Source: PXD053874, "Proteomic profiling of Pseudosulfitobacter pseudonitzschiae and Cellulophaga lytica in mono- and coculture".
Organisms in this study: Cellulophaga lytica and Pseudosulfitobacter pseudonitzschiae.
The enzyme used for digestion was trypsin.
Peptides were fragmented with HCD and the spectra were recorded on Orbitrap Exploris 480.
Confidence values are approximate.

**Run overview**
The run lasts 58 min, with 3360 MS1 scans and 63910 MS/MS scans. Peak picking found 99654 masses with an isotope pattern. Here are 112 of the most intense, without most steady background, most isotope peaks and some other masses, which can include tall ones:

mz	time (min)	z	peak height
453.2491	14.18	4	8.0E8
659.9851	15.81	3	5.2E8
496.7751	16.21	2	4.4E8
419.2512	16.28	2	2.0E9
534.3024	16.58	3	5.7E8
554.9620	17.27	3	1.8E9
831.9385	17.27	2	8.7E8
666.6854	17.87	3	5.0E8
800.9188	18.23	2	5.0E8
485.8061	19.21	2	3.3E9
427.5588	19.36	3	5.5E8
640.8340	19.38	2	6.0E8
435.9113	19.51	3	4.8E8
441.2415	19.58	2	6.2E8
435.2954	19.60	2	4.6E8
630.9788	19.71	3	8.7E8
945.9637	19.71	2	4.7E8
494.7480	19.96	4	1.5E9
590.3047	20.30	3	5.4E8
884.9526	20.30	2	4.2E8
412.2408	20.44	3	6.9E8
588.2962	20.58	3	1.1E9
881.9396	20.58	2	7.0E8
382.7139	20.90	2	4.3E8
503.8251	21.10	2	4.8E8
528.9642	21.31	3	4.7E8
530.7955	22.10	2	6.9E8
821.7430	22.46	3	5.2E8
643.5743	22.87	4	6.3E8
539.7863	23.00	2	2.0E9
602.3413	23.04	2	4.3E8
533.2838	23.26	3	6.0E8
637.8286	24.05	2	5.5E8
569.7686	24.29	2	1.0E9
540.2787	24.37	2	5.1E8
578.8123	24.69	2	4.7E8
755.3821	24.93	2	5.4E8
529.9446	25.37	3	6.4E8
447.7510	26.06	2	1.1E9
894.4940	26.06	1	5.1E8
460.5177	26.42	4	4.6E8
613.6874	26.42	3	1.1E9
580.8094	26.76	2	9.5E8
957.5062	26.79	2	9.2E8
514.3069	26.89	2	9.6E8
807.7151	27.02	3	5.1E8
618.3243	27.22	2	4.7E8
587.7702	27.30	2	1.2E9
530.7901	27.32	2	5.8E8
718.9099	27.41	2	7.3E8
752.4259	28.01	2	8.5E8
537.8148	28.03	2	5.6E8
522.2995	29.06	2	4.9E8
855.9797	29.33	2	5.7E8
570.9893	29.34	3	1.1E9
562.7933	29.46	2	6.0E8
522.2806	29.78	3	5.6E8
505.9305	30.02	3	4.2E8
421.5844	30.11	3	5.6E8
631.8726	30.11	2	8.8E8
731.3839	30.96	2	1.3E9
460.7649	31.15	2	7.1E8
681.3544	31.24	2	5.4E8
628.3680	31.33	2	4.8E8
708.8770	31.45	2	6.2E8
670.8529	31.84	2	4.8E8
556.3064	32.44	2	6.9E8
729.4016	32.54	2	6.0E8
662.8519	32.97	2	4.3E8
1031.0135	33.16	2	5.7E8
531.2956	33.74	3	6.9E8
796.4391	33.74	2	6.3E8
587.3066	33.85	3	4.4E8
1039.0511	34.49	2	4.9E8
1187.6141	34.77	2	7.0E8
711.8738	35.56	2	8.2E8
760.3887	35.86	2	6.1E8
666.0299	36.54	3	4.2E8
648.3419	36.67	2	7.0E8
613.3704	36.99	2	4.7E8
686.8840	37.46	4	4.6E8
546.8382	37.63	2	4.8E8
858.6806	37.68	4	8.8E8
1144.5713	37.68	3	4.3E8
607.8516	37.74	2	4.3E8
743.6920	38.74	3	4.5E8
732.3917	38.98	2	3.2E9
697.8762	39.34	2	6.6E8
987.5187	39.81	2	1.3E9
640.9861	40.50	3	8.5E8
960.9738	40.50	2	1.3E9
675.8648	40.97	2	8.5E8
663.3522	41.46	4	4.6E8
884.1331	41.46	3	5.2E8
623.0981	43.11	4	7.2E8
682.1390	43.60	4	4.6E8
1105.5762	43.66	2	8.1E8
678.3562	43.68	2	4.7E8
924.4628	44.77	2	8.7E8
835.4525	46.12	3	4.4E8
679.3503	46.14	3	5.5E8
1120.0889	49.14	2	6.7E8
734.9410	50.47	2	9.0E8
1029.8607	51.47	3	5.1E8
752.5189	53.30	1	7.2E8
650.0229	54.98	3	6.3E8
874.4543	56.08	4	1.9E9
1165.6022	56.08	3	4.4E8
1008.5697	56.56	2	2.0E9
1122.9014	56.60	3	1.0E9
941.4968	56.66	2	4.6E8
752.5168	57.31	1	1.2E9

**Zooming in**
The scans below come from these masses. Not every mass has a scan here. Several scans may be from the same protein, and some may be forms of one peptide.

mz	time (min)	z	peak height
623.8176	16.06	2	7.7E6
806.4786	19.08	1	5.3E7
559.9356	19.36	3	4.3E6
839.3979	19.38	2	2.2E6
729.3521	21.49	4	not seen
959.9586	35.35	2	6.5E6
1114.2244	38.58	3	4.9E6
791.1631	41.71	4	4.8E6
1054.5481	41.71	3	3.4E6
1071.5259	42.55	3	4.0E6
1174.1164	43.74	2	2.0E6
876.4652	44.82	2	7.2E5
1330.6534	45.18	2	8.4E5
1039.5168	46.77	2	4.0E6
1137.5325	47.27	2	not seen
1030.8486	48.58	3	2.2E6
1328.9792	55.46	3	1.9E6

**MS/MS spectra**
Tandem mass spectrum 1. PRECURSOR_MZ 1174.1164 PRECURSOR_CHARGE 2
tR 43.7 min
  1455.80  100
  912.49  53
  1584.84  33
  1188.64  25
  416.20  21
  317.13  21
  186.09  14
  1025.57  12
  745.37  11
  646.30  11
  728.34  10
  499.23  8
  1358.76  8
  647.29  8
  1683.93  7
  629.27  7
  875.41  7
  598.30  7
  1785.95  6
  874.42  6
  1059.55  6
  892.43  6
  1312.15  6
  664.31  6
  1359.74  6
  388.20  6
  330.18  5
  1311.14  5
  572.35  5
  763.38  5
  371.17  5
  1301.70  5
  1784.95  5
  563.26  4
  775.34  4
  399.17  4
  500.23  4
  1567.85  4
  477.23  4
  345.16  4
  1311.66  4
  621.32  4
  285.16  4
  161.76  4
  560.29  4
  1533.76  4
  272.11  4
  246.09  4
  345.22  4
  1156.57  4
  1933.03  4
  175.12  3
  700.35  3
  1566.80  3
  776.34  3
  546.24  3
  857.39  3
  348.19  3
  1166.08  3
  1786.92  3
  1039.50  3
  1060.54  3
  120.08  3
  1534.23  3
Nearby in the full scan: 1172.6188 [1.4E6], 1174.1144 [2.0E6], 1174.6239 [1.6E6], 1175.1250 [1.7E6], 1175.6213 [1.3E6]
Candidate sequences:
1. ANMVFTVEPGIYIPNENLGIR - 0.99
From: Xaa-Pro aminopeptidase (Celly_1399, F0RHW2)
Ions assigned: immonium F (120.08), y1 (175.12), b2 (186.09), int NM (246.09), int NLG (285.16), b3 (317.13), int NMV (345.16), y3 (345.22), int VFT (348.19), a4 (388.20), b4-NH3 (399.17), b4 (416.20), int FTVE (477.23), b5-NH3 (546.24), b5 (563.26), y5 (572.35), b6-H2O (646.30), b6-NH3 (647.29), b6 (664.31), b7-H2O (745.37), b7 (763.38), b8-H2O (874.42), b8-NH3 (875.41), b8 (892.43), y8 (912.49), y9 (1025.57), y10 (1188.64), y11 (1301.70), y12 (1358.76), y13 (1455.80), y14-H2O (1566.80), y14 (1584.84), y15 (1683.93), y16 (1784.95), y16 M+1 (1785.95)

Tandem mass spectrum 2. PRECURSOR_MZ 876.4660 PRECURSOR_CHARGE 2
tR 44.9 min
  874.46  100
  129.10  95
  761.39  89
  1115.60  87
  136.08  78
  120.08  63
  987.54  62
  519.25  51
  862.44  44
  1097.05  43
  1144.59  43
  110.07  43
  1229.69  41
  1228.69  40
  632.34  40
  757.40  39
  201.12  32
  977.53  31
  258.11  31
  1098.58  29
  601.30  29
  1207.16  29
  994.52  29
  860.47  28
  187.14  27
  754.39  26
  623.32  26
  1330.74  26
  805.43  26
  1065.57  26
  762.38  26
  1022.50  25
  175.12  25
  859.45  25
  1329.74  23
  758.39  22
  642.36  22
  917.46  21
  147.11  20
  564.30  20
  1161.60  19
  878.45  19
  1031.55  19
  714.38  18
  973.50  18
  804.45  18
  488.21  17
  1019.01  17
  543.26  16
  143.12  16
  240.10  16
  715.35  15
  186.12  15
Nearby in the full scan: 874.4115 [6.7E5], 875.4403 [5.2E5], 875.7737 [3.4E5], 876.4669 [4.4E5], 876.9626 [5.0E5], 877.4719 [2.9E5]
Candidate sequences:
1. STSFTLQLIELTENR - 0.99
From: Lipocalin-like domain-containing protein (Celly_1775, F0RBH6)
Ions assigned: immonium F (120.08), y1 (175.12), b3-H2O (258.11), y4 (519.25), y5 (632.34), y6 (761.39), b8-H2O (860.47), y7 (874.46), b8 (878.45), y8 (987.54), y9-NH3 (1098.58), y9 (1115.60), y10 (1228.69), y10 M+1 (1229.69), y11 (1329.74), y11 M+1 (1330.74)

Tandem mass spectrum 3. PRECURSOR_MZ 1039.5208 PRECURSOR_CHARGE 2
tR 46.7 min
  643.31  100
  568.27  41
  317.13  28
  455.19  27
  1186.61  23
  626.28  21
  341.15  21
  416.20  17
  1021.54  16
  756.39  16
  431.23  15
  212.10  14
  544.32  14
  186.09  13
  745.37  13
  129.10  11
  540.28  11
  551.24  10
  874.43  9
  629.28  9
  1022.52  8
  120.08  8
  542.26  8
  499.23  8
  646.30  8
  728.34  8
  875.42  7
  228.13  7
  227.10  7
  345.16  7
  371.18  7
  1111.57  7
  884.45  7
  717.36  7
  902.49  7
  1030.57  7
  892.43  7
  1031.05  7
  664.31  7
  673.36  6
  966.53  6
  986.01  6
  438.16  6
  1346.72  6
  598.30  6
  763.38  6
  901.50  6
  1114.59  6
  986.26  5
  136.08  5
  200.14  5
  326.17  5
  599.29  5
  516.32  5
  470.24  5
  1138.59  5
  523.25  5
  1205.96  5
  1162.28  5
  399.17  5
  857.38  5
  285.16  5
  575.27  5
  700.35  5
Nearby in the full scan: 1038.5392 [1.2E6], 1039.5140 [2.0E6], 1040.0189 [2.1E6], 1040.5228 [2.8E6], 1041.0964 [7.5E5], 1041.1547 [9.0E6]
Relative to scan 1, this peptide measures about 269.19 Da lighter. Recurring here: scan 1's b2, b3, b4, b6, b7 and b8. Shifted by that mass: scan 1's y8 to 643.31 (y6 here), y9 to 756.39 (y7 here), y13 to 1186.61 (y11 here).
Candidate sequences:
1. ANMVFTVEPGIYIPNENLG - 0.90
From: Xaa-Pro aminopeptidase (Celly_1399, F0RHW2)
Ions assigned: immonium F (120.08), immonium Y (136.08), b2 (186.09), y3-H2O (285.16), b3 (317.13), int VEP (326.17), int PNE (341.15), int NMV (345.16), b4-NH3 (399.17), b4 (416.20), int PGIY (431.23), int PNEN (455.19), int PNENL (568.27), y6-NH3 (626.28), y6 (643.31), b6-H2O (646.30), b6 (664.31), b7-H2O (745.37), y7 (756.39), b7 (763.38), b8 (892.43), y11 (1186.61)

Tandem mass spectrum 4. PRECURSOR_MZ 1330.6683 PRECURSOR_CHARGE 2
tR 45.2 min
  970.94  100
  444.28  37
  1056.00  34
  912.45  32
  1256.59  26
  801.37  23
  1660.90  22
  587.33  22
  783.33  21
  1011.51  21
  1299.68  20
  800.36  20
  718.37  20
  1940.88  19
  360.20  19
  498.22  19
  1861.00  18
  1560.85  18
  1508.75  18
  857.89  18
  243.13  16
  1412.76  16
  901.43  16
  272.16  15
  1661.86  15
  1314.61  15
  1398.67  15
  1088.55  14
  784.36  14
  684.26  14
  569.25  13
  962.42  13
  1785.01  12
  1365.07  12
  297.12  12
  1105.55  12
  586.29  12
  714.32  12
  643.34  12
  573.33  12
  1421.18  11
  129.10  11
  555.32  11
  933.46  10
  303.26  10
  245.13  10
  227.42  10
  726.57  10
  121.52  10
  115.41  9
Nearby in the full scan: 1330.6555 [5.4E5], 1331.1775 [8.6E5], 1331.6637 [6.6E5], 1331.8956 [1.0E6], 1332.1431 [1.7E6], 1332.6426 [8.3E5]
Candidate sequences:
1. SNAEANNVTVTFLEQNILEEPSLK - 0.90
From: Release factor glutamine methyltransferase (prmC, F0RF97)
Ions assigned: y1-H2O (129.10), y4 (444.28), y5-H2O (555.32), y5 (573.33), b7-NH3 (684.26), b8-NH3 (783.33), b8 (800.36), y11 (1299.68), y12 (1412.76), y14 (1660.90), y16 (1861.00)

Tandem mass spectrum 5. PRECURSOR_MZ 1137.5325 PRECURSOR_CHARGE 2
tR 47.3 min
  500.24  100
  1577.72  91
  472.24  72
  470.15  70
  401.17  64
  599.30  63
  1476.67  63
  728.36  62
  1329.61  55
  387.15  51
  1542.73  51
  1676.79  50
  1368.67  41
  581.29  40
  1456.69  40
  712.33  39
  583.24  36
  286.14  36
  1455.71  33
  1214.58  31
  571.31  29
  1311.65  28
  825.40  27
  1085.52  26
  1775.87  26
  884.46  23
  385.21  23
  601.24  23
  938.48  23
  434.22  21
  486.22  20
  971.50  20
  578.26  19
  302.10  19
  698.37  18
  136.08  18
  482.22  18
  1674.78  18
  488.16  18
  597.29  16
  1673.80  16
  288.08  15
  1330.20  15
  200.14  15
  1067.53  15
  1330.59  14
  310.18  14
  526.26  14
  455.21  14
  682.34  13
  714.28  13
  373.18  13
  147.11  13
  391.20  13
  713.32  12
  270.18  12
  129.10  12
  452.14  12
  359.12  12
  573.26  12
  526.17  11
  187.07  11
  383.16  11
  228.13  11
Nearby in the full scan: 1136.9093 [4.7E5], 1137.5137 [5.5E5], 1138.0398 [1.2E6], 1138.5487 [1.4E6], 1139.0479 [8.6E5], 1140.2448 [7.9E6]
Candidate sequences: not identified
Seems to contain ions of: EGGEDLMSSGPFELLDATDYK, charge 2, m/z 1137.51; its peaks: y1 (147.11), b2 (187.07), y2 (310.18), b5 (488.16), y5 (597.29), b6 (601.24), y7 (825.40), y8 (938.48), y9 (1067.53), y11 (1311.65), y12 (1368.67), y13 (1455.71), y14 (1542.73)

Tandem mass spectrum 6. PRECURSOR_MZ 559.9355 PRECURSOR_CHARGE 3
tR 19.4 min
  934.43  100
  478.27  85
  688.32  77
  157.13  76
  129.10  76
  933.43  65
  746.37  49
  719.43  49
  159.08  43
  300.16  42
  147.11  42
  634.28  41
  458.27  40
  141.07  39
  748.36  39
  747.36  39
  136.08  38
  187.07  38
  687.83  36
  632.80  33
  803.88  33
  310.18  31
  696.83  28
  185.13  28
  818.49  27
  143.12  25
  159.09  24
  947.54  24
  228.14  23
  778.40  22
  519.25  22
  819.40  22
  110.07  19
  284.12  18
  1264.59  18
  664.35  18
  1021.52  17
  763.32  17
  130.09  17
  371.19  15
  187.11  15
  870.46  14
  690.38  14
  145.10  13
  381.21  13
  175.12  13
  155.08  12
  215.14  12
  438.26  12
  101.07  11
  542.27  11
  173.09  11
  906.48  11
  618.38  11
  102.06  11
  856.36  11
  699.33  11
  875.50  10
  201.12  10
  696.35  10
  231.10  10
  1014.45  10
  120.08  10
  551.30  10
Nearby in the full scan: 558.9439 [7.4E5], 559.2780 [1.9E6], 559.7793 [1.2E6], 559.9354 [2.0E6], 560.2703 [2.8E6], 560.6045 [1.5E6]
Candidate sequences:
1. ADVQNEDKNWPAYK - 0.99
From: Xaa-Pro aminopeptidase (Celly_1399, F0RHW2)
Ions assigned: immonium Q (101.07), immonium E (102.06), y1-H2O (129.10), y1-NH3 (130.09), immonium Y (136.08), y1 (147.11), a2 (159.08), immonium W (159.09), b2 (187.07), y2 (310.18), y3 (381.21), y4 (478.27), y10²⁺ (632.80), y5 (664.35), y11-H2O²⁺ (687.83), y11-NH3²⁺ (688.32), y11²⁺ (696.83), y12²⁺ (746.37), y6 (778.40), y13²⁺ (803.88), y7 (906.48), b9 (1014.45), y8 (1021.52), y10 (1264.59)
Likely interfering peptide: AIDALDEAGSR, charge 2, m/z 559.28; its peaks: y1 (175.12), b2 (185.13), b3 (300.16), b4 (371.19), y5 (519.25), y6 (634.28), y9 (933.43)

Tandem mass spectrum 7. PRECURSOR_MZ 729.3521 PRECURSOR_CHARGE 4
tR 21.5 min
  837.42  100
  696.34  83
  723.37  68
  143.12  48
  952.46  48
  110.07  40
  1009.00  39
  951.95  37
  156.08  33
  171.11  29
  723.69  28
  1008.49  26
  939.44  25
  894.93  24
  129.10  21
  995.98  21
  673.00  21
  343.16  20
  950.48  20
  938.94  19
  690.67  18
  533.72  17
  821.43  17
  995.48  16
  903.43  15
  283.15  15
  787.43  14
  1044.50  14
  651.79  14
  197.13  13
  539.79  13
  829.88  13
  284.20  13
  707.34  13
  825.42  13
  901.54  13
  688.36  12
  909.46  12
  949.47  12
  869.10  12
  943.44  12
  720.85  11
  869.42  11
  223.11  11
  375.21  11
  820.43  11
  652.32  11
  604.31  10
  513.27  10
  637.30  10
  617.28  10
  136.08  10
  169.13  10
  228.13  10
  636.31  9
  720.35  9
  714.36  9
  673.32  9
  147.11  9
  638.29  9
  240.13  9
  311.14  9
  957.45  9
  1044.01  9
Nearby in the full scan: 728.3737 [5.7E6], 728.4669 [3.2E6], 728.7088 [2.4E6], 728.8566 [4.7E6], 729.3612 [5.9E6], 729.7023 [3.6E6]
Candidate sequences: unknown

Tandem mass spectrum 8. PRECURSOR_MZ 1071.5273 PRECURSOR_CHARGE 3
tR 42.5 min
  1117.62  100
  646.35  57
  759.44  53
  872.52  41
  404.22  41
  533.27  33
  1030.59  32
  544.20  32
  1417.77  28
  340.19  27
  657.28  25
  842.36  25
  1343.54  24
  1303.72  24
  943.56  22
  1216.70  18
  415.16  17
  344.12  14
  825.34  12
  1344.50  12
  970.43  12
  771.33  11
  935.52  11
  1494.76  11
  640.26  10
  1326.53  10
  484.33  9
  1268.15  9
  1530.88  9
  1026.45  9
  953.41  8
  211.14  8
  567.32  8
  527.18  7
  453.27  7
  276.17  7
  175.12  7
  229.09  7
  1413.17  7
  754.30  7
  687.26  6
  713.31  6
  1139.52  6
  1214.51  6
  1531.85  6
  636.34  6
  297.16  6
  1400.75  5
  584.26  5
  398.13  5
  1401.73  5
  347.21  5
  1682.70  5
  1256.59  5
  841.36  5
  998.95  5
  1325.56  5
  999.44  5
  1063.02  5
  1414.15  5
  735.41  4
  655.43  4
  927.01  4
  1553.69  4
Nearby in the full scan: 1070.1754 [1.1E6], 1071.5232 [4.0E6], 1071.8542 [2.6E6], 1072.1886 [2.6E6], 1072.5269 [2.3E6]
Candidate sequences:
1. NNDAEINAQEDEPLEINSVSSALIIEGATR - 0.99
From: Lipocalin-like domain-containing protein (Celly_2785, F0RB25)
Ions assigned: y1 (175.12), int PL (211.14), b2 (229.09), y2 (276.17), int EPL (340.19), b3 (344.12), y3 (347.21), b4-NH3 (398.13), y4 (404.22), b4 (415.16), int PLEI (453.27), b5-NH3 (527.18), y5 (533.27), b5 (544.20), int PLEIN (567.32), b6-NH3 (640.26), y6 (646.35), b6 (657.28), b7-NH3 (754.30), y7 (759.44), b7 (771.33), b8-NH3 (825.34), b8 (842.36), y8 (872.52), y18-NH3²⁺ (927.01), y18²⁺ (935.52), y9 (943.56), b9-NH3 (953.41), b9 (970.43), y10 (1030.59), y11 (1117.62), b11 (1214.51), y12 (1216.70), y13 (1303.72), b12-NH3 (1326.53), b12 (1343.54), y14-NH3 (1400.75), y14 (1417.77), y15 (1530.88), b14 (1553.69), b15 (1682.70)

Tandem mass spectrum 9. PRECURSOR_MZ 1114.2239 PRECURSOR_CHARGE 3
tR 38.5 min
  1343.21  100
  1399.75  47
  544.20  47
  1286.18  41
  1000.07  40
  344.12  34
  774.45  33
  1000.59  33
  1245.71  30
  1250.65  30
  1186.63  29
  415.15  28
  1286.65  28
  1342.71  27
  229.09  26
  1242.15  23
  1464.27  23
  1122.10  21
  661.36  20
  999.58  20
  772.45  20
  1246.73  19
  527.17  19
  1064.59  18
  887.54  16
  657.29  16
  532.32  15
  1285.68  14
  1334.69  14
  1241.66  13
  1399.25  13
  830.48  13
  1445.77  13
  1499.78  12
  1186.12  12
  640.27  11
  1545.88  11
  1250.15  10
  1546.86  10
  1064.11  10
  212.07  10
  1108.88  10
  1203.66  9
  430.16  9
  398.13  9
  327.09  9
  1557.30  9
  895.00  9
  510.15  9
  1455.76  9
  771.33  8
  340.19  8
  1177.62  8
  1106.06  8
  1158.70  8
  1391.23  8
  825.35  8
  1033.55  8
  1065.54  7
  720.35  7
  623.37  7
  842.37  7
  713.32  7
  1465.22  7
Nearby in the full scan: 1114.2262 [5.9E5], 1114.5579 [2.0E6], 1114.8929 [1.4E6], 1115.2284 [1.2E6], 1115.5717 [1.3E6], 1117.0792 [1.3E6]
Relative to scan 8, the neutral mass is about 128.09 Da heavier. Shared peaks include scan 8's b2, b3, b4, b5, b6, b7 and b8. Shifted by that mass: that scan's y4 to 532.32 (y5 here), y5 to 661.36 (y6 here), y6 to 774.45 (y7 here), y7 to 887.54 (y8 here), y10 to 1158.70 (y11 here).
Candidate sequences:
1. NNDAEINAQEDEPLEINSVSSALIIEGATRK - 0.99
From: Lipocalin-like domain-containing protein (Celly_2785, F0RB25)
Ions assigned: b2-NH3 (212.07), b2 (229.09), b3-NH3 (327.09), int EPL (340.19), b3 (344.12), b4-NH3 (398.13), b4 (415.15), int NDAE (430.16), b5-NH3 (527.17), y5 (532.32), b5 (544.20), y12²⁺ (623.37), b6-NH3 (640.27), b6 (657.29), y6 (661.36), b7 (771.33), y7 (774.45), b8-NH3 (825.35), b8 (842.37), y8 (887.54), y19²⁺ (999.58), y19²⁺ M+1 (1000.07), y11 (1158.70), y22-NH3²⁺ (1177.62), y22²⁺ (1186.12), y22²⁺ M+1 (1186.63), y23-NH3²⁺ (1241.66), y12 (1245.71), y23²⁺ (1250.15), y23²⁺ M+1 (1250.65), y24²⁺ (1285.68), y24²⁺ M+1 (1286.18), y25²⁺ (1342.71), y26²⁺ (1399.25), y15 (1545.88)

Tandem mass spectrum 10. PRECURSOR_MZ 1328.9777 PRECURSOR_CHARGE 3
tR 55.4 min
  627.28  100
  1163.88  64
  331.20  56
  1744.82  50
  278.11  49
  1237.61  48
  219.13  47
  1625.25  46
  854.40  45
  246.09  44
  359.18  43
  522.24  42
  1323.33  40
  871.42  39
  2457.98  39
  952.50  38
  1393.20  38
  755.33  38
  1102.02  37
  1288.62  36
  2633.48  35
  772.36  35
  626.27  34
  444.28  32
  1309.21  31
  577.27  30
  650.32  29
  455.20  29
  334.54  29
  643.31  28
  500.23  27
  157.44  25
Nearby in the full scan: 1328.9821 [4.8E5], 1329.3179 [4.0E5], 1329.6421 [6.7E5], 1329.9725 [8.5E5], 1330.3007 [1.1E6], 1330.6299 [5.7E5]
Candidate sequences: unassigned

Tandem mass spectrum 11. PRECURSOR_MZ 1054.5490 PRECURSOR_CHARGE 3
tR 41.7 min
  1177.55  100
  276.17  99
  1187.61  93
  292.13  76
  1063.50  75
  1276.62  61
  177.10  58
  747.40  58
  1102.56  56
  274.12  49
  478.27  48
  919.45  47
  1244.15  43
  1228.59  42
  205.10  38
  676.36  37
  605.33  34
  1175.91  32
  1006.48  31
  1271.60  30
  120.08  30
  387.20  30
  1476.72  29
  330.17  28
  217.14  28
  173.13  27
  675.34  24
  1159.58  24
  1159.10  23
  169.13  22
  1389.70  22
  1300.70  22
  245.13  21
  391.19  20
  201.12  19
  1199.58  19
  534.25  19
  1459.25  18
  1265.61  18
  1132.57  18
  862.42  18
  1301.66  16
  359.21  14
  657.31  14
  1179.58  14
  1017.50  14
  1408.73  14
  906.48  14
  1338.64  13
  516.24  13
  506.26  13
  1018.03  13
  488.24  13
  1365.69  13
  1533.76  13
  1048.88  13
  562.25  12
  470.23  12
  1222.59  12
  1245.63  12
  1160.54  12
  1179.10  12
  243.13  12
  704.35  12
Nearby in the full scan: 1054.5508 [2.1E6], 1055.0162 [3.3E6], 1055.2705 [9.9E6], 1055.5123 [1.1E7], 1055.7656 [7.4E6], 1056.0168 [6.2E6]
Candidate sequences:
1. LMTSELLGLGLLDKADVQNEDKNWPAYK - 0.90
From: Xaa-Pro aminopeptidase (Celly_1399, F0RHW2)
Ions assigned: a2 (217.14), b2 (245.13), int SEL (330.17), y4 (478.27), b5 (562.25), b6 (675.34), y7 (906.48), y17²⁺ (1017.50), precursor-NH3³⁺ (1048.88), y19²⁺ (1102.56), y20²⁺ (1159.10), y21-NH3²⁺ (1179.10), y21²⁺ (1187.61), y22²⁺ (1244.15), y23²⁺ (1300.70), y25²⁺ (1408.73), y26²⁺ (1459.25)

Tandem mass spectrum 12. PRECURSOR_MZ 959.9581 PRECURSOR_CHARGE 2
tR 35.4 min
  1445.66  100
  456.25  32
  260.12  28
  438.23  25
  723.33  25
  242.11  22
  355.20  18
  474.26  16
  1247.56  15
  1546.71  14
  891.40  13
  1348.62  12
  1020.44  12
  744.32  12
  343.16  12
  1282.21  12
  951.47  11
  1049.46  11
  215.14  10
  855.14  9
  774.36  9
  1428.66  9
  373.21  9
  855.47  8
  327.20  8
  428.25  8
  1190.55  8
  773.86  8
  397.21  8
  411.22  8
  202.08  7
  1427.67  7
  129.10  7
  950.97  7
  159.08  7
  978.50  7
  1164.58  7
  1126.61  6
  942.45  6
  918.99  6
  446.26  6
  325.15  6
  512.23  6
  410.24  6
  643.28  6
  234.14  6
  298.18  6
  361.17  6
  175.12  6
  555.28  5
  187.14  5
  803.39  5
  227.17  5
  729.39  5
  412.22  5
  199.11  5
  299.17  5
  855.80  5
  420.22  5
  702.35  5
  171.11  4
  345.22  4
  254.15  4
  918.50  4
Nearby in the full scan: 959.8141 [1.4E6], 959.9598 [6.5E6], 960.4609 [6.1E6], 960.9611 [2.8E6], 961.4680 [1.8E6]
Candidate sequences:
1. TGTLTPTGGLEFTMDYSK - 0.99
From: Lipocalin-like domain-containing protein (Celly_2785, F0RB25)
Ions assigned: y1-H2O (129.10), b2 (159.08), int GL (171.11), int TL-CO (187.14), int TP (199.11), int TL (215.14), y2 (234.14), b3-H2O (242.11), b3 (260.12), a4 (345.22), b4-H2O (355.20), b4 (373.21), y3 (397.21), a5 (446.26), b5-H2O (456.25), b5 (474.26), y4 (512.23), int PTGGLE (555.28), y5 (643.28), y13²⁺ (723.33), b8 (729.39), y6 (744.32), y14²⁺ (773.86), y14²⁺ M+1 (774.36), y7 (891.40), y8 (1020.44), y10 (1190.55), y11 (1247.56), y12 (1348.62), y13-H2O (1427.67), y13-H2O M+1 (1428.66), y13 (1445.66), y14 (1546.71)

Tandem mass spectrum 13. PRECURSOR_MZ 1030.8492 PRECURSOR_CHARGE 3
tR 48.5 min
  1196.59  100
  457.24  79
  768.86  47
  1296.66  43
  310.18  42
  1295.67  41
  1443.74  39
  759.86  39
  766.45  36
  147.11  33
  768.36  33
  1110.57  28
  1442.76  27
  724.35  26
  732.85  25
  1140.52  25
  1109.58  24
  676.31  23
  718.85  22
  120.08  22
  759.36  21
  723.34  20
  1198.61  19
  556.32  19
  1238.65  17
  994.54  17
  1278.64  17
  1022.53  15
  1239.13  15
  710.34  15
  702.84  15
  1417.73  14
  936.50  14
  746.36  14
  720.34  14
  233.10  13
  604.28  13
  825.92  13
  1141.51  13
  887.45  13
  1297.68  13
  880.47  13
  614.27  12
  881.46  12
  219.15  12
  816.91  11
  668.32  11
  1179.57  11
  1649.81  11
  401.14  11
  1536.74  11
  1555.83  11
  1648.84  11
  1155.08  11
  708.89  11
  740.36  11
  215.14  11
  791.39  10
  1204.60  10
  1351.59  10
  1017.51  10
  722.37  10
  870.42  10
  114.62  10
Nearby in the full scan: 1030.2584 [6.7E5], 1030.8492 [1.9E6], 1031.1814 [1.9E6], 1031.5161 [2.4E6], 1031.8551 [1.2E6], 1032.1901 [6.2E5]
Candidate sequences:
1. EMSANVLEHEPNLALFVSDNNPLVFYK - 0.90
From: Release factor glutamine methyltransferase (prmC, F0RF97)
Ions assigned: immonium F (120.08), y1 (147.11), a2 (233.10), y2 (310.18), b4-H2O (401.14), y3 (457.24), y4 (556.32), b6-H2O (614.27), b12²⁺ (676.31), b13²⁺ (732.85), b14-H2O²⁺ (759.36), b14-NH3²⁺ (759.86), y6 (766.45), b14²⁺ (768.36), b14²⁺ M+1 (768.86), y8 (994.54), y9 (1109.58), y10-NH3 (1179.57), y10 (1196.59), y11-NH3 (1278.64), y11 (1295.67), b12 (1351.59), y13 (1555.83)

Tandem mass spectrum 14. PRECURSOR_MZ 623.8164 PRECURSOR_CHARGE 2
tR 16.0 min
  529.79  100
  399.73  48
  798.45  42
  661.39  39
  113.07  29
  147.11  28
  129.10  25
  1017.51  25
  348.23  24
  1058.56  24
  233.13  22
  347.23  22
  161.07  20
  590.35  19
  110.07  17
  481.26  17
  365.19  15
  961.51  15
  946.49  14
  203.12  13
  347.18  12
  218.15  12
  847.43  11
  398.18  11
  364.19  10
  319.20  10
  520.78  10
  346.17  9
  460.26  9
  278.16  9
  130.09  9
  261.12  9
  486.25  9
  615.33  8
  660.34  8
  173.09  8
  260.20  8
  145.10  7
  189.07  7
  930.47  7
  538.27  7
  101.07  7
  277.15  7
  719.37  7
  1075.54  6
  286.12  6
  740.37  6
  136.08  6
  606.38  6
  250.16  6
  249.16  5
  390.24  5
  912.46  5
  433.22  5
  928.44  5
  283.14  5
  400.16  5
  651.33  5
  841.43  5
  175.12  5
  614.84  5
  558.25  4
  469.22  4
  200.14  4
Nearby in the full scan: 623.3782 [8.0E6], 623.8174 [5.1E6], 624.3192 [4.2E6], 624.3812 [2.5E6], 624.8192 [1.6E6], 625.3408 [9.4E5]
Candidate sequences: no confident match

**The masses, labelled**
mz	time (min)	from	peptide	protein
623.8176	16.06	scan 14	unlabelled	-
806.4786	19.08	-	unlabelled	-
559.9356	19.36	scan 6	ADVQNEDKNWPAYK	Xaa-Pro aminopeptidase (F0RHW2)
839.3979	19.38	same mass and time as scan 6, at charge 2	ADVQNEDKNWPAYK	Xaa-Pro aminopeptidase (F0RHW2)
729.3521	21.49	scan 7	unlabelled	-
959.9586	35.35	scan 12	TGTLTPTGGLEFTMDYSK	Lipocalin-like domain-containing protein (F0RB25)
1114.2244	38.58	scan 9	NNDAEINAQEDEPLEINSVSSALIIEGATRK	Lipocalin-like domain-containing protein (F0RB25)
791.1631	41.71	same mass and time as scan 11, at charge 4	LMTSELLGLGLLDKADVQNEDKNWPAYK	Xaa-Pro aminopeptidase (F0RHW2)
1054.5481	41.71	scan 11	LMTSELLGLGLLDKADVQNEDKNWPAYK	Xaa-Pro aminopeptidase (F0RHW2)
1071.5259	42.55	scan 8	NNDAEINAQEDEPLEINSVSSALIIEGATR	Lipocalin-like domain-containing protein (F0RB25)
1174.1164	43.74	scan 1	ANMVFTVEPGIYIPNENLGIR	Xaa-Pro aminopeptidase (F0RHW2)
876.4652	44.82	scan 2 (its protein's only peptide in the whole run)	STSFTLQLIELTENR	Lipocalin-like domain-containing protein (F0RBH6) (rests on one peptide)
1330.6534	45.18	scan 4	SNAEANNVTVTFLEQNILEEPSLK	prmC
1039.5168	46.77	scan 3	ANMVFTVEPGIYIPNENLG	Xaa-Pro aminopeptidase (F0RHW2)
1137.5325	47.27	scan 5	unlabelled	-
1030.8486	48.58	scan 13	EMSANVLEHEPNLALFVSDNNPLVFYK	prmC
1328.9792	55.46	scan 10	unlabelled	-

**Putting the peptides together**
- Scans 1, 3, 6 and 11: 4 peptides of Xaa-Pro aminopeptidase (Celly_1399, F0RHW2). These scans cover residues 323-350 and 377-397 of its 431 residues.
- Scans 4 and 13: 2 peptides of Release factor glutamine methyltransferase (prmC, F0RF97). These scans cover residues 155-178 and 198-224 of its 283 residues.
- Scans 8, 9 and 12: 3 peptides of Lipocalin-like domain-containing protein (Celly_2785, F0RB25). These scans cover residues 23-71 of its 352 residues.